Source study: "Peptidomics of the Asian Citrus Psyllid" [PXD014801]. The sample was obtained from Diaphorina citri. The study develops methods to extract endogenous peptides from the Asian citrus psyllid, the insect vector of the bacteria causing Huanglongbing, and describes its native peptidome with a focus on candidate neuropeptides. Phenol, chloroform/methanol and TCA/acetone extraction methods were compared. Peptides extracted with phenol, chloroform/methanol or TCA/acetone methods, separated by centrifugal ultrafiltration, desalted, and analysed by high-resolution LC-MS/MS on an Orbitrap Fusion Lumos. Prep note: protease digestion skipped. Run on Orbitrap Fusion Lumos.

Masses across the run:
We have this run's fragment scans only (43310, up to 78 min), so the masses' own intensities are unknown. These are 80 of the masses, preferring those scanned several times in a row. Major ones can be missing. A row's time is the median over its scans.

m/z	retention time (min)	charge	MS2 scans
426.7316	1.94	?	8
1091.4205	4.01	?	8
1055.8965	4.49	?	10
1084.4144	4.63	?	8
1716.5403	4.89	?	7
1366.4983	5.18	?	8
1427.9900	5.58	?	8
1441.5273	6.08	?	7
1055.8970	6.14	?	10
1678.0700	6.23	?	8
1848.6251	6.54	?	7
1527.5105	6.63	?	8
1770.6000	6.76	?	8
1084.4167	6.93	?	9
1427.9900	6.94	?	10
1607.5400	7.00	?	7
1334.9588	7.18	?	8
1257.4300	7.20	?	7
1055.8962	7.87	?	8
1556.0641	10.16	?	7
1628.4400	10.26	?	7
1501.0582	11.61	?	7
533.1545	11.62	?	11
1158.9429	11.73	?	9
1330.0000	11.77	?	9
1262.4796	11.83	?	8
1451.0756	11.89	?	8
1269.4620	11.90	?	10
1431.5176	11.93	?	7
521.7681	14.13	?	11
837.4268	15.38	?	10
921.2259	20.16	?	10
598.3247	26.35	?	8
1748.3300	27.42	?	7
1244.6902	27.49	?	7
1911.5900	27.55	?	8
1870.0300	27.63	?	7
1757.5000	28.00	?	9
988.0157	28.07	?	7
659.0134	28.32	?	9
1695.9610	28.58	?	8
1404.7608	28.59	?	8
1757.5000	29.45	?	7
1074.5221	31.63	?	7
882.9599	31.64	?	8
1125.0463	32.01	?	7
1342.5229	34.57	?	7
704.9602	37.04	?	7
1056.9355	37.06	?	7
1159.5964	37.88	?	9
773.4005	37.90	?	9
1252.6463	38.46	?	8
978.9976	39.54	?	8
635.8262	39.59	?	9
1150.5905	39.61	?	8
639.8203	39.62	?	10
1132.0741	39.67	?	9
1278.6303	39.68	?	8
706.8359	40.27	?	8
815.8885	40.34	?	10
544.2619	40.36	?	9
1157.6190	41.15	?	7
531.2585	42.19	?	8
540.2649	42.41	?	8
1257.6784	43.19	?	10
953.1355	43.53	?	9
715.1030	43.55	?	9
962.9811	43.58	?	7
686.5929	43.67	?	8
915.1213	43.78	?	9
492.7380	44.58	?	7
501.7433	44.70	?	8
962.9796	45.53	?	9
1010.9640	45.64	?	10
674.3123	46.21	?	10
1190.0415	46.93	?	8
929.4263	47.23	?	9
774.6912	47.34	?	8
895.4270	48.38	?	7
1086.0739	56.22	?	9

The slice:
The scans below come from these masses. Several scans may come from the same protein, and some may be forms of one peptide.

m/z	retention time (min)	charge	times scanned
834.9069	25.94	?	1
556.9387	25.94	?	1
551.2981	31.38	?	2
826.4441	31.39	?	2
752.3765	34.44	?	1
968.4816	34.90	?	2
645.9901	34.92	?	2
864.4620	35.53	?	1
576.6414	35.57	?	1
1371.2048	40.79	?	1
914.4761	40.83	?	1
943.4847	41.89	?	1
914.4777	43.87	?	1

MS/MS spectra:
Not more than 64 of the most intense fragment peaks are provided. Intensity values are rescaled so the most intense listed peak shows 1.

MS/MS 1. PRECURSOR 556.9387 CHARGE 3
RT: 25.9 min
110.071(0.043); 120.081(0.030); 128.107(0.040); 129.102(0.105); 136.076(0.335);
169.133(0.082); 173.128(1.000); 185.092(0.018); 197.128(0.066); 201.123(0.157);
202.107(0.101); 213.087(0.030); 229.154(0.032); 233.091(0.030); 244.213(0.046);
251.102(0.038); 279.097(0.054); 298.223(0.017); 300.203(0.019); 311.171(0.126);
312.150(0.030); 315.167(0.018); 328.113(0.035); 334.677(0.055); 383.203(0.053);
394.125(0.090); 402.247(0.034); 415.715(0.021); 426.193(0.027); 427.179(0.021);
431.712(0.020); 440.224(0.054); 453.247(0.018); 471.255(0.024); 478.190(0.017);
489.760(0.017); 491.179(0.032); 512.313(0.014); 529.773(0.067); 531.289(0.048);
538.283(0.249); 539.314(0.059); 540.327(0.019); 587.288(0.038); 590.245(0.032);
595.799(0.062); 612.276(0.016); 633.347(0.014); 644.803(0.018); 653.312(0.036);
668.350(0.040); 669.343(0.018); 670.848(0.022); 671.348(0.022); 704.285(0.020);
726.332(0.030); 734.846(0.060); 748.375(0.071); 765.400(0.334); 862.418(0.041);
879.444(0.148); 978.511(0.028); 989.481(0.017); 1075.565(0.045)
Annotation: y3 402.247, y4 531.289, y5 668.350, y5++ 334.677, y6 765.400, y6++ 383.203, y7 879.444, y7++ 440.224, y8 978.511, y8++ 489.760, y9 1075.565, y9++ 538.283, y10++ 595.799, y11++ 653.312, y12++ 734.846, b2 201.123, y6-NH3 748.375, y7-NH3 862.418, y7-NH3++ 431.712, y9-NH3++ 529.773, y10-NH3++ 587.288, y11-NH3++ 644.803, y12-NH3++ 726.332, a2 173.128, int. PV-CO 169.133, int. DP-CO 185.092, int. PV 197.128, int. DP 213.087, int. YD-CO 251.102, int. YD 279.097, int. PVN 311.171, int. DDP 328.113, int. YDD 394.125, int. DDPV 427.179, int. YDDP 491.179, int. PHERI 633.347, Imm-H 110.071, Imm-Y 136.076
Best hit: SIYDDPVNPHERIN - secure, 99%

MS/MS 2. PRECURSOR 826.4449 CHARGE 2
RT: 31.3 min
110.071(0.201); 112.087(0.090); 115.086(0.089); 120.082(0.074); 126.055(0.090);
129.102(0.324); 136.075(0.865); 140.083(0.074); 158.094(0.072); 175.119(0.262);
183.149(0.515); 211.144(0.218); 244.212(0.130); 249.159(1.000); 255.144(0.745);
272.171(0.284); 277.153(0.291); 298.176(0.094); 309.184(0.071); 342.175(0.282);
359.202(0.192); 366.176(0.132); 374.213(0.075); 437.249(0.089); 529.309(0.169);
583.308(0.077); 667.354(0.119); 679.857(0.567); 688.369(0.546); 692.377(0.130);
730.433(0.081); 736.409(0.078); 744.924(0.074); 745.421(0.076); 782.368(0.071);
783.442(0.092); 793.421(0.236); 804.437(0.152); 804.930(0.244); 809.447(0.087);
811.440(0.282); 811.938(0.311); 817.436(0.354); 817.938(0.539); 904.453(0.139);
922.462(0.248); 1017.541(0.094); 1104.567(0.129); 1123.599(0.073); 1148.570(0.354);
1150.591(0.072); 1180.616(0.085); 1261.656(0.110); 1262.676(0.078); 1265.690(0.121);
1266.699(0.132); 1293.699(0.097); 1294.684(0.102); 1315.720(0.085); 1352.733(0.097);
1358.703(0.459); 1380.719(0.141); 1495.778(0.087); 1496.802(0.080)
Annotation: y1 175.119, y2 272.171, y3 359.202, y5 529.309, y6 692.377, y7 793.421, y8 922.462, y10++ 583.308, y12++ 688.369, y13++ 744.924, b2 277.153, b3 374.213, b6 730.433, b9 1123.599, b10 1180.616, b11 1293.699, b12 1380.719, y1-NH3 158.094, y2-NH3 255.144, y3-NH3 342.175, y8-H2O 904.453, y10-NH3 1148.570, y11-NH3 1261.656, y12-NH3 1358.703, y12-NH3++ 679.857, y13-NH3++ 736.409, a2 249.159, a11 1265.690, a12 1352.733, prec-H2O++ 817.436, prec-NH3++ 817.938, int. LP-CO 183.149, int. LP 211.144, int. PIS 298.176, Imm-R-NH3 112.087, Imm-Y 136.075, y13++ isotope 745.421, a11 isotope 1266.699
Best hit: YLPISRETYGISPR - secure, 99%

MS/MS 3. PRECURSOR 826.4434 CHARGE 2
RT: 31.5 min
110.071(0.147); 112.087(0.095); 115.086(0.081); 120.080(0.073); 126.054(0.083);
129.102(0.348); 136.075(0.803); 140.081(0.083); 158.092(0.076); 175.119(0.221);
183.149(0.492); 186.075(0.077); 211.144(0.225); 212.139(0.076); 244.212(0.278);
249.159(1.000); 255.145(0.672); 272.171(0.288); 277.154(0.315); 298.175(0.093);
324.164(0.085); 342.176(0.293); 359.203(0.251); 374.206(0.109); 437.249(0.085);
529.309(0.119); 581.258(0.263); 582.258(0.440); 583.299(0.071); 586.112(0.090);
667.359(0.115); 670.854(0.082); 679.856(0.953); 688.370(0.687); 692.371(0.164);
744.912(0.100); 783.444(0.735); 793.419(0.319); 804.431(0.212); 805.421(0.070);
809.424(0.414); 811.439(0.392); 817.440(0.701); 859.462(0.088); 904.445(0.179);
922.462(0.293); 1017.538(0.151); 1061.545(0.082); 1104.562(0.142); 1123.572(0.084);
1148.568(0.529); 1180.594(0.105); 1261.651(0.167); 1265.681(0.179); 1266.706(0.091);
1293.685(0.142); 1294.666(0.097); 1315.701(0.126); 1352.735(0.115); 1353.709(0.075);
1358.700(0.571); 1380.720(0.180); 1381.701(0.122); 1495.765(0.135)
Same precursor as scan 2 and at about the same time. Shared peaks include that scan's y3, y5, y6, y7, y8, y10++, y12++ and y13++.
Annotation: y1 175.119, y2 272.171, y3 359.203, y5 529.309, y6 692.371, y7 793.419, y8 922.462, y10++ 583.299, y12++ 688.370, y13++ 744.912, b2 277.154, b3 374.206, b7 859.462, b9 1123.572, b10 1180.594, b11 1293.685, b12 1380.720, y1-NH3 158.092, y2-NH3 255.145, y3-NH3 342.176, y8-H2O 904.445, y9-NH3 1061.545, y10-NH3 1148.568, y11-NH3 1261.651, y12-NH3 1358.700, y12-NH3++ 679.856, a2 249.159, a11 1265.681, prec-H2O++ 817.440, int. LP-CO 183.149, int. LP 211.144, int. PIS 298.175, Imm-R-NH3 112.087, Imm-Y 136.075
Best hit: YLPISRETYGISPR - secure, 99%

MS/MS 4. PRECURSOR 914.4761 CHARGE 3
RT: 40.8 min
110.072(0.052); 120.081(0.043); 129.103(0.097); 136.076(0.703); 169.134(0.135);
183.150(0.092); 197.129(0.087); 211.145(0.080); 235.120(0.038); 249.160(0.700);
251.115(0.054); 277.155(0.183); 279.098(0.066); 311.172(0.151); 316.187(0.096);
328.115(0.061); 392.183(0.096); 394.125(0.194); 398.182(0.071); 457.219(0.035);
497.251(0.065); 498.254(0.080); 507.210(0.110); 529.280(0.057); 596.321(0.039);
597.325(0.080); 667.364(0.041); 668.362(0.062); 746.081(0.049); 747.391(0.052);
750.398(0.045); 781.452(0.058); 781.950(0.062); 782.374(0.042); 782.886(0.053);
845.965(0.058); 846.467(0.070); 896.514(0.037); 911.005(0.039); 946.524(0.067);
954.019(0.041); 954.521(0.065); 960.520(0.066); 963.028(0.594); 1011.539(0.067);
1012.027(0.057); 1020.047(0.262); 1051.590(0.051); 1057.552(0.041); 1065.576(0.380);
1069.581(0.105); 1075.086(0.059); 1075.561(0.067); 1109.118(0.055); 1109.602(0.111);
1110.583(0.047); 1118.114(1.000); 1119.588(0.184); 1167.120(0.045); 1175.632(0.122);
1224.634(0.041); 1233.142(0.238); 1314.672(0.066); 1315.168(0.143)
Annotation: y3 316.187, y9 1065.576, y13++ 781.452, y14++ 845.965, y16++ 963.028, y17++ 1020.047, y18++ 1069.581, y19++ 1118.114, y20++ 1175.632, y21++ 1233.142, y22++ 1314.672, b2 277.155, b3 392.183, b4 507.210, b13++ 782.374, b18++ 1075.561, y16-H2O++ 954.019, y16-NH3++ 954.521, y17-NH3++ 1011.539, y19-H2O++ 1109.118, y19-NH3++ 1109.602, y20-NH3++ 1167.120, y21-NH3++ 1224.634, a2 249.160, int. PV-CO 169.134, int. IP-CO 183.150, int. PV 197.129, int. IP 211.145, int. PH 235.120, int. YD 279.098, int. PVN 311.172, int. DDP 328.115, int. YDD 394.125, int. YRYL 596.321, int. PHERIN 747.391, int. PGYRYL 750.398, Imm-H 110.072, Imm-Y 136.076, y13++ isotope 781.950, y14++ isotope 846.467, y22++ isotope 1315.168
Best hit: IYDDPVNPHERINIPGYRYLPIS - secure, 99%

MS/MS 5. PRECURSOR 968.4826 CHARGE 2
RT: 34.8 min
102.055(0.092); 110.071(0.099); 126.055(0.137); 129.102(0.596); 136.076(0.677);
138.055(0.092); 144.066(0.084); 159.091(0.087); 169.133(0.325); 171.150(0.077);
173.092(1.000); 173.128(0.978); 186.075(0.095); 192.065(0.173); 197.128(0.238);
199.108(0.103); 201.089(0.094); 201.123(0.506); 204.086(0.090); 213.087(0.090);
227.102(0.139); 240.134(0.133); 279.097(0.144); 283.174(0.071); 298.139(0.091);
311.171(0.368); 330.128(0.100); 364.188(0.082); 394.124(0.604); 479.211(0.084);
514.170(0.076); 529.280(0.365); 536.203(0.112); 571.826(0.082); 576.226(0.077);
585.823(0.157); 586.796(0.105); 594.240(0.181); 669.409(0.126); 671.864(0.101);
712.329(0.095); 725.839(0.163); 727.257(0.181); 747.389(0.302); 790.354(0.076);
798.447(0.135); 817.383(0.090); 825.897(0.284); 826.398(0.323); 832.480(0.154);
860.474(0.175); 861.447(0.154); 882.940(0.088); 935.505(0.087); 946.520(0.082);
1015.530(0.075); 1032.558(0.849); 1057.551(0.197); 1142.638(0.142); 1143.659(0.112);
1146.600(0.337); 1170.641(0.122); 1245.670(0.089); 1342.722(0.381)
Relative to scan 1, this peptide measures about 267.16 Da heavier. Recurring here: that scan's b2. Shifted by that mass: scan 1's y3 to 669.409 (y6 here), y4 to 798.447 (y7 here), y5 to 935.505 (y8 here), y6 to 1032.558 (y9 here), y7 to 1146.600 (y10 here).
Annotation: y2 173.092, y6 669.409, y7 798.447, y8 935.505, y9 1032.558, y10 1146.600, y11 1245.670, y12 1342.722, y12++ 671.864, b2 201.123, b3 364.188, b4 479.211, b5 594.240, b7 790.354, b12++ 712.329, b14++ 825.897, y9-NH3 1015.530, b5-H2O 576.226, b14-NH3++ 817.383, a2 173.128, int. PV-CO 169.133, int. PV 197.128, int. DP 213.087, int. YD 279.097, int. PVN 311.171, int. YDD 394.124, int. PHERIN 747.389, Imm-E 102.055, Imm-H 110.071, Imm-Y 136.076, b14++ isotope 826.398
Best hit: SIYDDPVNPHERINIPG - secure, 99%

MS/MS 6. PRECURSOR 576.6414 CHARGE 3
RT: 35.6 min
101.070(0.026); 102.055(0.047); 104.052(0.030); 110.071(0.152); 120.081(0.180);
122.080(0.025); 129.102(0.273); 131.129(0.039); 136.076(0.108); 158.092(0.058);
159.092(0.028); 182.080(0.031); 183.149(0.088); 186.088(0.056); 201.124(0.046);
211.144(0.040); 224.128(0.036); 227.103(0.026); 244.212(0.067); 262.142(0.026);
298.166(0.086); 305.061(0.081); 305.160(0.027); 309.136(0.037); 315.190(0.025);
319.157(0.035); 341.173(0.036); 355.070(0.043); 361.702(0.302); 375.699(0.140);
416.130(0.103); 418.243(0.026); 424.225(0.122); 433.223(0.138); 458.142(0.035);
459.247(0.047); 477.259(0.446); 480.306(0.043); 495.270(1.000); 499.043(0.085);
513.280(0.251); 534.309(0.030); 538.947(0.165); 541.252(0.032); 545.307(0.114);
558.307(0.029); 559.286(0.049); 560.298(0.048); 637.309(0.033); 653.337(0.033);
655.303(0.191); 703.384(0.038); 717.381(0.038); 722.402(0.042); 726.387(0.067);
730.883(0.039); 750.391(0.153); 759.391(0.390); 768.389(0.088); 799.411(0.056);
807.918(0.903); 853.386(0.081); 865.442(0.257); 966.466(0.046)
Annotation: y1 182.080, y5 655.303, y6 768.389, y7 865.442, y7++ 433.223, y11++ 730.883, y12++ 759.391, y13++ 807.918, y13+++ 538.947, b2 211.144, b6 750.391, b6++ 375.699, y7-H2O++ 424.225, y13-NH3++ 799.411, a2 183.149, a6 722.402, int. PGYRY 637.309, Imm-E 102.055, Imm-Y 136.076
Best hit: IPGYRYLPISRETY - secure, 99%

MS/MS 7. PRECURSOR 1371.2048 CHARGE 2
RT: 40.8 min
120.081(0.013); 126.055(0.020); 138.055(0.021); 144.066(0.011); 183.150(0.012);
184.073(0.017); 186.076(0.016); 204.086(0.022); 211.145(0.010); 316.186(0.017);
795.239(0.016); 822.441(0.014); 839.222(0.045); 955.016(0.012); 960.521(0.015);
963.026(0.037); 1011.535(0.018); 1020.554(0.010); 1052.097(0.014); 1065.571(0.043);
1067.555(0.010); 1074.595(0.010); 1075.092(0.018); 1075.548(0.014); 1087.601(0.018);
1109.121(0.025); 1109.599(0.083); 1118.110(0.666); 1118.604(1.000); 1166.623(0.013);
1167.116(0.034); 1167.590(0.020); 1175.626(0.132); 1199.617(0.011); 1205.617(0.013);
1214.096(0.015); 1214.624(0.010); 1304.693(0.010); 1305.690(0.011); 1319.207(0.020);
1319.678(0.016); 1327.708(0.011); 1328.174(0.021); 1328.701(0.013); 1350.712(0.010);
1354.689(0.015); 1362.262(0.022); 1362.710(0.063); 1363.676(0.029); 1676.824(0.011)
The same neutral mass as scan 4, at another charge and at about the same time. The peaks in common include that scan's b18++, y3, y9, y16++, y19++ and y20++.
Annotation: y3 316.186, y9 1065.571, y16++ 963.026, y19++ 1118.110, y20++ 1175.626, b14 1676.824, b18++ 1075.548, y17-NH3++ 1011.535, y19-H2O++ 1109.121, y19-NH3++ 1109.599, y20-H2O++ 1166.623, y20-NH3++ 1167.116, prec-NH3++ 1362.710, int. IP-CO 183.150, int. IP 211.145, y19++ isotope 1118.604
Best hit: IYDDPVNPHERINIPGYRYLPIS - probable, 90%

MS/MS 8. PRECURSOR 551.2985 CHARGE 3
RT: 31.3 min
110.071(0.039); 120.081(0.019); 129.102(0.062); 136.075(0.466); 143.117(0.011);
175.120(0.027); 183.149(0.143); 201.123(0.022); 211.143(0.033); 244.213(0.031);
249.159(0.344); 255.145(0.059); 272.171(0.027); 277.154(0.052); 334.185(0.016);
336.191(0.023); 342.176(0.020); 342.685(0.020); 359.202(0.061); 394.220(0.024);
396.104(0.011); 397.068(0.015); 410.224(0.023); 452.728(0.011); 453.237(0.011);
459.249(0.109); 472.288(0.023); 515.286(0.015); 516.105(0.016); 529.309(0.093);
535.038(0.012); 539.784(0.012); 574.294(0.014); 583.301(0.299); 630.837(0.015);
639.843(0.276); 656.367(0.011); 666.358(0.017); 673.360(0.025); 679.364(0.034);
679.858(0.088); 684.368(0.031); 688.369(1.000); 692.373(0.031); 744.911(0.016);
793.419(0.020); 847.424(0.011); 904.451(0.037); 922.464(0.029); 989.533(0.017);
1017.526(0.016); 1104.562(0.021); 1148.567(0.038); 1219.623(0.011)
Same neutral mass as scan 3, at another charge and at about the same time. Recurring here: scan 3's y3, y5, y6, y7, y8, y10++, y12++ and y13++.
Annotation: y1 175.120, y2 272.171, y3 359.202, y4 472.288, y5 529.309, y6 692.373, y7 793.419, y8 922.464, y9++ 539.784, y10++ 583.301, y11++ 639.843, y12++ 688.369, y12+++ 459.249, y13++ 744.911, b2 277.154, y2-NH3 255.145, y3-NH3 342.176, y8-H2O 904.451, y8-H2O++ 452.728, y10-NH3 1148.567, y10-H2O++ 574.294, y11-H2O++ 630.837, y12-H2O++ 679.364, y12-NH3++ 679.858, a2 249.159, int. LP-CO 183.149, int. IS 201.123, int. LP 211.143, int. PISRET 684.368, Imm-Y 136.075
Best hit: YLPISRETYGISPR - secure, 99%

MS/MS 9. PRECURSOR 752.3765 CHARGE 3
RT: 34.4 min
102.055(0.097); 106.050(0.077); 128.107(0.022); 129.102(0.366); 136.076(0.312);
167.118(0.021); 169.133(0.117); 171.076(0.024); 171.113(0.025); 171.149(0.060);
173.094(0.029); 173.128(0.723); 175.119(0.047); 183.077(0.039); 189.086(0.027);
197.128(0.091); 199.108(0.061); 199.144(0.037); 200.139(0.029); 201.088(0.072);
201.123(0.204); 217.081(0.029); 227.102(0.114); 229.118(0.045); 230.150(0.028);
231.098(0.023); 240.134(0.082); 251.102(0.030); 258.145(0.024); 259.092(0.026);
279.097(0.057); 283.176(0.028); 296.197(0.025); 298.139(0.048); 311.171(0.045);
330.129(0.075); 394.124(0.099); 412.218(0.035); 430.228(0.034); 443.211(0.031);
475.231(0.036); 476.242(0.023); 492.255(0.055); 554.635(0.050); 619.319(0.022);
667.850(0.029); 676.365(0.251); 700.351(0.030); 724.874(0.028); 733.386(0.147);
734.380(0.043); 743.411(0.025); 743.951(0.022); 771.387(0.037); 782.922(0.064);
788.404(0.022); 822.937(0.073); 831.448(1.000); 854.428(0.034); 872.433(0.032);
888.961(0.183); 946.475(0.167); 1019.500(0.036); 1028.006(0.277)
Compared with scan 5, the neutral mass is about 319.16 Da heavier. Recurring here: scan 5's b2. Moved by the same mass, divided by the ion's charge: that scan's y2 to 492.255 (y4 here), y12++ to 831.448 (y14++ here).
Annotation: y1 175.119, y4 492.255, y11++ 676.365, y12++ 733.386, y13++ 782.922, y14++ 831.448, y15++ 888.961, y16++ 946.475, y17++ 1028.006, b2 201.123, y4-NH3 475.231, y11-NH3++ 667.850, y12-NH3++ 724.874, y14-NH3++ 822.937, y17-NH3++ 1019.500, a2 173.128, int. PV-CO 169.133, int. PV 197.128, int. YD-CO 251.102, int. YD 279.097, int. PVN 311.171, int. YDD 394.124, Imm-E 102.055, Imm-Y 136.076
Best hit: SIYDDPVNPHERINIPGYR - secure, 99%

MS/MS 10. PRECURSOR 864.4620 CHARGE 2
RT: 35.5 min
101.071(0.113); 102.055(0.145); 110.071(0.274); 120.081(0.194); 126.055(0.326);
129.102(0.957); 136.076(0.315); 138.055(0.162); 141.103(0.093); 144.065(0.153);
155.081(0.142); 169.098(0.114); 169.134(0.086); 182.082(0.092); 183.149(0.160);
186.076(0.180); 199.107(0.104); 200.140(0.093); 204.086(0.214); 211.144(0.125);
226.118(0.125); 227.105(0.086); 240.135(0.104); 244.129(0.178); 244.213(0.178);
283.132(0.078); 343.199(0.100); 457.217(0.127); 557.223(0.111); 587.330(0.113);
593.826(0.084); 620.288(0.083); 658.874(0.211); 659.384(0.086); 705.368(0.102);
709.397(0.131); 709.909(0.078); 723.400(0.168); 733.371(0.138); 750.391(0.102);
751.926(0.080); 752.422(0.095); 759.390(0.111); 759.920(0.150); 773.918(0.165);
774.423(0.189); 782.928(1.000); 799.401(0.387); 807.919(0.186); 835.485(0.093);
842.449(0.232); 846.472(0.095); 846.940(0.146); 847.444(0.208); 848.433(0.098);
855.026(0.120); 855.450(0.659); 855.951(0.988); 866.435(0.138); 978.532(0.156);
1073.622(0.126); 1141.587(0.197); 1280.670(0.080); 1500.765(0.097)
Same neutral mass as scan 6, at another charge and at about the same time. Recurring here: that scan's b2, b6, y1, y12++ and y13++.
Annotation: y1 182.082, y2 283.132, y8 978.532, y9 1141.587, y12++ 759.390, y13++ 807.919, b2 211.144, b5 587.330, b6 750.391, b9 1073.622, b11++ 658.874, b12++ 723.400, b13++ 773.918, y7-H2O 847.444, y10-NH3 1280.670, y12-NH3 1500.765, y13-NH3++ 799.401, b6-NH3 733.371, a2 183.149, prec-H2O++ 855.450, prec-NH3++ 855.951, Imm-E 102.055, Imm-Y 136.076, b13++ isotope 774.423
Best hit: IPGYRYLPISRETY - secure, 98%

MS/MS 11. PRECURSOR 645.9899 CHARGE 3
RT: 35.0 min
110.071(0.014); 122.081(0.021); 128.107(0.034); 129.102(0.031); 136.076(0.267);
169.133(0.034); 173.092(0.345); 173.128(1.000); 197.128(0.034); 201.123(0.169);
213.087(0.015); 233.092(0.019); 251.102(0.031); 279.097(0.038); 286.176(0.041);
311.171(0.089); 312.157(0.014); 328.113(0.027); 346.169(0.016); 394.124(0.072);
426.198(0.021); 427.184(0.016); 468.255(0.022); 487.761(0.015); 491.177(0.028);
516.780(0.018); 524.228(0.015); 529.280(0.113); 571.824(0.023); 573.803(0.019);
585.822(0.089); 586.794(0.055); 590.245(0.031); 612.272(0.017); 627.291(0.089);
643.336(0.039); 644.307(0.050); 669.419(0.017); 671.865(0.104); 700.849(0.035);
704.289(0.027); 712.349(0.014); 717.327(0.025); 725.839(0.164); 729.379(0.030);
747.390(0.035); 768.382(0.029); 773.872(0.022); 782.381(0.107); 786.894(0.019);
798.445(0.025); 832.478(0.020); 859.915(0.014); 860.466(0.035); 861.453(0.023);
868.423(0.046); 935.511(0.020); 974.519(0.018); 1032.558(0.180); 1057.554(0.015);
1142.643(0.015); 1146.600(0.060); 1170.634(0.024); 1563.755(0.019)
Same neutral mass as scan 5, at another charge and at about the same time. Shared peaks include scan 5's b2, y2, y7, y8, y9, y10 and y12++.
Annotation: y2 173.092, y3 286.176, y7 798.445, y8 935.511, y8++ 468.255, y9 1032.558, y9++ 516.780, y10 1146.600, y10++ 573.803, y12++ 671.865, y13++ 729.379, y14++ 786.894, y15++ 868.423, b2 201.123, y15-NH3++ 859.915, a2 173.128, int. PV-CO 169.133, int. PV 197.128, int. DP 213.087, int. YD-CO 251.102, int. YD 279.097, int. PVN 311.171, int. DPV 312.157, int. DDP 328.113, int. YDD 394.124, int. DPVN 426.198, int. DDPV 427.184, int. YDDP 491.177, int. PHERIN 747.390, Imm-H 110.071, Imm-Y 136.076
Best hit: SIYDDPVNPHERINIPG - secure, 99%

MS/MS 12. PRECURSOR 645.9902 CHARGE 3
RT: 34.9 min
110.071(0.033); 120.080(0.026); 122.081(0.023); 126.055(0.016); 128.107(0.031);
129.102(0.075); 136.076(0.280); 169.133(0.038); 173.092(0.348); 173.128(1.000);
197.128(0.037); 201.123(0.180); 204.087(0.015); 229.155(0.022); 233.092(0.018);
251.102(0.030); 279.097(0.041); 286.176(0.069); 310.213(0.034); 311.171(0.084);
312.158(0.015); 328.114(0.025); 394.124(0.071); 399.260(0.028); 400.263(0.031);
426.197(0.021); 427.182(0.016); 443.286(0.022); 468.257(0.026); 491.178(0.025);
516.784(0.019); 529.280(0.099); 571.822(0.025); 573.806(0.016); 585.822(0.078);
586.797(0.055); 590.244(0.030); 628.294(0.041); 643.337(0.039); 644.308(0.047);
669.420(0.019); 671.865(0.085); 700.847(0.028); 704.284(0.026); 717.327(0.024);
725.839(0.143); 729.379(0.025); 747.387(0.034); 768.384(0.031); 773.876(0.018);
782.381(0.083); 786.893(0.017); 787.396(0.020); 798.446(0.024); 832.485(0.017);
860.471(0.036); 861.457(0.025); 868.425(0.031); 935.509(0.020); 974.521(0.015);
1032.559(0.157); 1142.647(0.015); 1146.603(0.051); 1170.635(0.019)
Same precursor as scan 11 and at about the same time. The peaks in common include scan 11's y9, y9++, y10, y10++, y12++, y13++, y14++ and y15++.
Annotation: y2 173.092, y3 286.176, y7 798.446, y8 935.509, y8++ 468.257, y9 1032.559, y9++ 516.784, y10 1146.603, y10++ 573.806, y12++ 671.865, y13++ 729.379, y14++ 786.893, y15++ 868.425, b2 201.123, a2 173.128, int. PV-CO 169.133, int. PV 197.128, int. YD-CO 251.102, int. YD 279.097, int. PVN 311.171, int. DPV 312.158, int. DDP 328.114, int. YDD 394.124, int. DPVN 426.197, int. DDPV 427.182, int. YDDP 491.178, int. PHERIN 747.387, Imm-H 110.071, Imm-Y 136.076, y14++ isotope 787.396
Best hit: SIYDDPVNPHERINIPG - secure, 99%

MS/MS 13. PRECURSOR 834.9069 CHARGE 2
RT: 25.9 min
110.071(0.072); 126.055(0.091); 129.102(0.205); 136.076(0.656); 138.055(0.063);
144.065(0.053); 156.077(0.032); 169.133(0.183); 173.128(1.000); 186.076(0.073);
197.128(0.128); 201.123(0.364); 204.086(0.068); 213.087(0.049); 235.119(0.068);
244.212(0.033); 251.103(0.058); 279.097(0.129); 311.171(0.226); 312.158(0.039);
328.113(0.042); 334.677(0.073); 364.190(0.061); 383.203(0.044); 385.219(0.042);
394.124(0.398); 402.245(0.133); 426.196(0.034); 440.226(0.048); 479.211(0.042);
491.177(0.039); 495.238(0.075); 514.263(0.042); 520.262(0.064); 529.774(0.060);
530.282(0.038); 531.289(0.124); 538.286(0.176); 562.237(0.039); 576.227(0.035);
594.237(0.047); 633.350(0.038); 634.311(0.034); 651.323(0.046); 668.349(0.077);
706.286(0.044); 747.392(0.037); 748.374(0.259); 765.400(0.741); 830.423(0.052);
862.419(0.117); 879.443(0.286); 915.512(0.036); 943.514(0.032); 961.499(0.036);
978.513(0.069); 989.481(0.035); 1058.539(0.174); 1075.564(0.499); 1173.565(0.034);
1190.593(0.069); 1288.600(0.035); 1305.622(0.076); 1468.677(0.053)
The same neutral mass as scan 1, at another charge and at about the same time. Shared peaks include scan 1's y4, y5, y6, y7, y7++, y8, y9 and y9++.
Annotation: y3 402.245, y4 531.289, y5 668.349, y6 765.400, y7 879.443, y7++ 440.226, y8 978.513, y9 1075.564, y9++ 538.286, y10 1190.593, y11 1305.622, y12 1468.677, b2 201.123, b3 364.190, b4 479.211, b5 594.237, y3-NH3 385.219, y4-NH3 514.263, y5-NH3 651.323, y6-H2O 747.392, y6-NH3 748.374, y7-NH3 862.419, y9-NH3 1058.539, y9-NH3++ 529.774, y10-NH3 1173.565, y11-NH3 1288.600, b5-H2O 576.227, a2 173.128, int. PV-CO 169.133, int. PV 197.128, int. DP 213.087, int. PH 235.119, int. YD-CO 251.103, int. YD 279.097, int. PVN 311.171, int. DPV 312.158, int. DDP 328.113, int. YDD 394.124, int. DPVN 426.196, int. YDDP 491.177, int. PHER 520.262, int. PHERI 633.350, Imm-H 110.071, Imm-Y 136.076
Best hit: SIYDDPVNPHERIN - secure, 99%

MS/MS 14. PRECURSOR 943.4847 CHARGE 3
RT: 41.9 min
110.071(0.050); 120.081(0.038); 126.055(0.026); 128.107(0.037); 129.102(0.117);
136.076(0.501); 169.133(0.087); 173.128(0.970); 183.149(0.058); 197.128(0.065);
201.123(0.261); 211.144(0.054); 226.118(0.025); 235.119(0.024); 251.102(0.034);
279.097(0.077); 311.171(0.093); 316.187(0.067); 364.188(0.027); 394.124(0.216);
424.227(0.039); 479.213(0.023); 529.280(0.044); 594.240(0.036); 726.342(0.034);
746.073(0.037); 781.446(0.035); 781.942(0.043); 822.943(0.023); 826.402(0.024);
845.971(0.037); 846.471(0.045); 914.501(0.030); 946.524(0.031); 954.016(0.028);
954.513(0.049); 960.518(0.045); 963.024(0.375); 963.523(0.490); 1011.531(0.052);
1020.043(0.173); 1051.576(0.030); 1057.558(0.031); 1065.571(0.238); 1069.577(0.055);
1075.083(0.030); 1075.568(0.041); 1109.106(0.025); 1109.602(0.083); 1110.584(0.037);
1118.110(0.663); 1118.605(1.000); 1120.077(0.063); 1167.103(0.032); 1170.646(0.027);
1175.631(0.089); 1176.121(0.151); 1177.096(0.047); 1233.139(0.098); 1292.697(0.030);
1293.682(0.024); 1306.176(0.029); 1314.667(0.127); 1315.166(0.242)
Against scan 4, the neutral mass is about 87.03 Da heavier. Shared peaks include that scan's y14++, y16++, y17++, y18++, y19++, y20++, y21++ and y22++. Shifted by that mass: that scan's b2 to 364.188 (b3 here), b3 to 479.213 (b4 here), b4 to 594.240 (b5 here).
Annotation: y3 316.187, y9 1065.571, y11 1292.697, y13++ 781.446, y14++ 845.971, y15++ 914.501, y16++ 963.024, y17++ 1020.043, y18++ 1069.577, y19++ 1118.110, y20++ 1175.631, y21++ 1233.139, y22++ 1314.667, b2 201.123, b3 364.188, b4 479.213, b5 594.240, y16-H2O++ 954.016, y16-NH3++ 954.513, y17-NH3++ 1011.531, y19-H2O++ 1109.106, y19-NH3++ 1109.602, y20-NH3++ 1167.103, a2 173.128, int. PV-CO 169.133, int. IP-CO 183.149, int. PV 197.128, int. IP 211.144, int. PH 235.119, int. YD-CO 251.102, int. YD 279.097, int. PVN 311.171, int. YDD 394.124, Imm-H 110.071, Imm-Y 136.076, y13++ isotope 781.942, y14++ isotope 846.471, y16++ isotope 963.523, y19++ isotope 1118.605, y22++ isotope 1315.166
Best hit: SIYDDPVNPHERINIPGYRYLPIS - secure, 99%

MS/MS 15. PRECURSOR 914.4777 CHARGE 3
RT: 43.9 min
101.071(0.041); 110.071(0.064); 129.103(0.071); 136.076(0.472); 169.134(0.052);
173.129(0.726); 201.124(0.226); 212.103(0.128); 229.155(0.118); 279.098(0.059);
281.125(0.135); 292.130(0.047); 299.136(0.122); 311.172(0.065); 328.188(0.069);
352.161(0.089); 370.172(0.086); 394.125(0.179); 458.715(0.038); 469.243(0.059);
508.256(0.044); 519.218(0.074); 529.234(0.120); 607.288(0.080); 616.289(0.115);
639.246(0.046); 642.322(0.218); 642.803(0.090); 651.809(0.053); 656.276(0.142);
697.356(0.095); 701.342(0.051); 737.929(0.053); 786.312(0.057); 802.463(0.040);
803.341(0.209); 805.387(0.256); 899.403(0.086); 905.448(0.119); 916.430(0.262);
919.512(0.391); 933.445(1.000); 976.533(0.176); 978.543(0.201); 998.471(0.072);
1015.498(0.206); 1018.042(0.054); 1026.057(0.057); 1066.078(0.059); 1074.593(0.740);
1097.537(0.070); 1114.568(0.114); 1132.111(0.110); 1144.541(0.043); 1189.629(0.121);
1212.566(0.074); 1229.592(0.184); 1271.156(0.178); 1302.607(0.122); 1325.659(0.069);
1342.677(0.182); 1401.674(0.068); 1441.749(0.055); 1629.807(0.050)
Relative to scan 14, the neutral mass is about 87.02 Da lighter. Shared peaks include that scan's b2. Moved by the same mass, divided by the ion's charge: scan 14's y9 to 978.543 (y8 here), y13++ to 737.929 (y12++ here), y14++ to 802.463 (y13++ here), y16++ to 919.512 (y15++ here), y17++ to 976.533 (y16++ here).
Annotation: y2 229.155, y8 978.543, y12++ 737.929, y13++ 802.463, y15++ 919.512, y16++ 976.533, y17++ 1026.057, y18++ 1074.593, y19++ 1132.111, y20++ 1189.629, y21++ 1271.156, b2 201.124, y18-NH3++ 1066.078, a2 173.129, int. PVN 311.172, int. YDD 394.125, Imm-H 110.071, Imm-Y 136.076
Best hit: SIYDDPVNPHERINIPGYRYLPI - secure, 99%
Another precursor seems to contribute: RQEDIYQPNSAVLDVVIFHRDDN, 3+, precursor 915.12. Ions: y4 519.218, b5 642.322, y5 656.276, y6 803.341, b6 805.387, y7 916.430, b7 933.445, y8 1015.498, y9 1114.568, b9 1144.541, y10 1229.592, b11 1302.607, y11 1342.677, b12 1401.674, y12 1441.749

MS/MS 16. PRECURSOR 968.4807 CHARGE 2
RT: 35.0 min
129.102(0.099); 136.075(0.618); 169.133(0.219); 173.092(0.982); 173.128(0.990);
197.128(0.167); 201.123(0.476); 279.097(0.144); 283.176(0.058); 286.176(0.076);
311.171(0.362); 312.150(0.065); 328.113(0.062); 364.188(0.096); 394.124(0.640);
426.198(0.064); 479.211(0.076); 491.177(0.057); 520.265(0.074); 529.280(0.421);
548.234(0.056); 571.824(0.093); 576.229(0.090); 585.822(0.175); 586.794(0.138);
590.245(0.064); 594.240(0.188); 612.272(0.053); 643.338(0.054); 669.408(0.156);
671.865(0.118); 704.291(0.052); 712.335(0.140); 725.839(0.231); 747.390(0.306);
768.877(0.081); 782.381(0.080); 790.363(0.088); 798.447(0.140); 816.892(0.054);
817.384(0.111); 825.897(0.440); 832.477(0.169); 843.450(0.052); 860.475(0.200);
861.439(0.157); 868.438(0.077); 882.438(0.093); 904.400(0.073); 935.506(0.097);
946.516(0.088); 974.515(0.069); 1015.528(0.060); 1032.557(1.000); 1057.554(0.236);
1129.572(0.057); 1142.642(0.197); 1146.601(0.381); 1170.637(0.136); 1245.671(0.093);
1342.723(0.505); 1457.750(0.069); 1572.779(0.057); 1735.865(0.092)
Same neutral mass as scan 11, in a different charge state and at about the same time. Recurring here: that scan's b2, y2, y3, y7, y8, y9, y10 and y12++.
Annotation: y2 173.092, y3 286.176, y6 669.408, y7 798.447, y8 935.506, y9 1032.557, y10 1146.601, y11 1245.671, y12 1342.723, y12++ 671.865, y13 1457.750, y14 1572.779, b2 201.123, b3 364.188, b4 479.211, b5 594.240, b7 790.363, b8 904.400, b12++ 712.335, b13++ 768.877, b14++ 825.897, b15++ 882.438, y9-NH3 1015.528, y10-NH3 1129.572, b5-H2O 576.229, b14-H2O++ 816.892, b14-NH3++ 817.384, a2 173.128, int. PV-CO 169.133, int. PV 197.128, int. YD 279.097, int. PVN 311.171, int. DDP 328.113, int. YDD 394.124, int. DPVN 426.198, int. YDDP 491.177, int. PHER 520.265, int. PHERIN 747.390, Imm-Y 136.075
Best hit: SIYDDPVNPHERINIPG - secure, 99%

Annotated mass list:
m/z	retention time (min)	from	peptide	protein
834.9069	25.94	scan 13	SIYDDPVNPHERIN	Uncharacterized protein LOC103524647 isoform X1 (A0A1S3DUM4)
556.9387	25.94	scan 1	SIYDDPVNPHERIN	Uncharacterized protein LOC103524647 isoform X1 (A0A1S3DUM4)
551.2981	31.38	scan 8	YLPISRETYGISPR	Uncharacterized protein LOC103524647 isoform X1 (A0A1S3DUM4)
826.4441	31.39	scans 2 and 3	YLPISRETYGISPR	Uncharacterized protein LOC103524647 isoform X1 (A0A1S3DUM4)
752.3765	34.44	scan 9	SIYDDPVNPHERINIPGYR	Uncharacterized protein LOC103524647 isoform X1 (A0A1S3DUM4)
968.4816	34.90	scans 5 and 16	SIYDDPVNPHERINIPG	Uncharacterized protein LOC103524647 isoform X1 (A0A1S3DUM4)
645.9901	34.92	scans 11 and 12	SIYDDPVNPHERINIPG	Uncharacterized protein LOC103524647 isoform X1 (A0A1S3DUM4)
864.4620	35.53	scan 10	IPGYRYLPISRETY	Uncharacterized protein LOC103524647 isoform X1 (A0A1S3DUM4)
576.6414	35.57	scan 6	IPGYRYLPISRETY	Uncharacterized protein LOC103524647 isoform X1 (A0A1S3DUM4)
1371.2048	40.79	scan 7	IYDDPVNPHERINIPGYRYLPIS	Uncharacterized protein LOC103524647 isoform X1 (A0A1S3DUM4)
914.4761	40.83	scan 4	IYDDPVNPHERINIPGYRYLPIS	Uncharacterized protein LOC103524647 isoform X1 (A0A1S3DUM4)
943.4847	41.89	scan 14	SIYDDPVNPHERINIPGYRYLPIS	Uncharacterized protein LOC103524647 isoform X1 (A0A1S3DUM4)
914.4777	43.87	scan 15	SIYDDPVNPHERINIPGYRYLPI	Uncharacterized protein LOC103524647 isoform X1 (A0A1S3DUM4)

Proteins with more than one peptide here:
- Scans 1, 2, 3, 4, 5, 6, 7, 8, 9, 10, 11, 12, 13, 14, 15 and 16: 8 peptides of Uncharacterized protein LOC103524647 isoform X1 (LOC103524647, A0A1S3DUM4). These scans cover residues 87-119 of its 241 residues.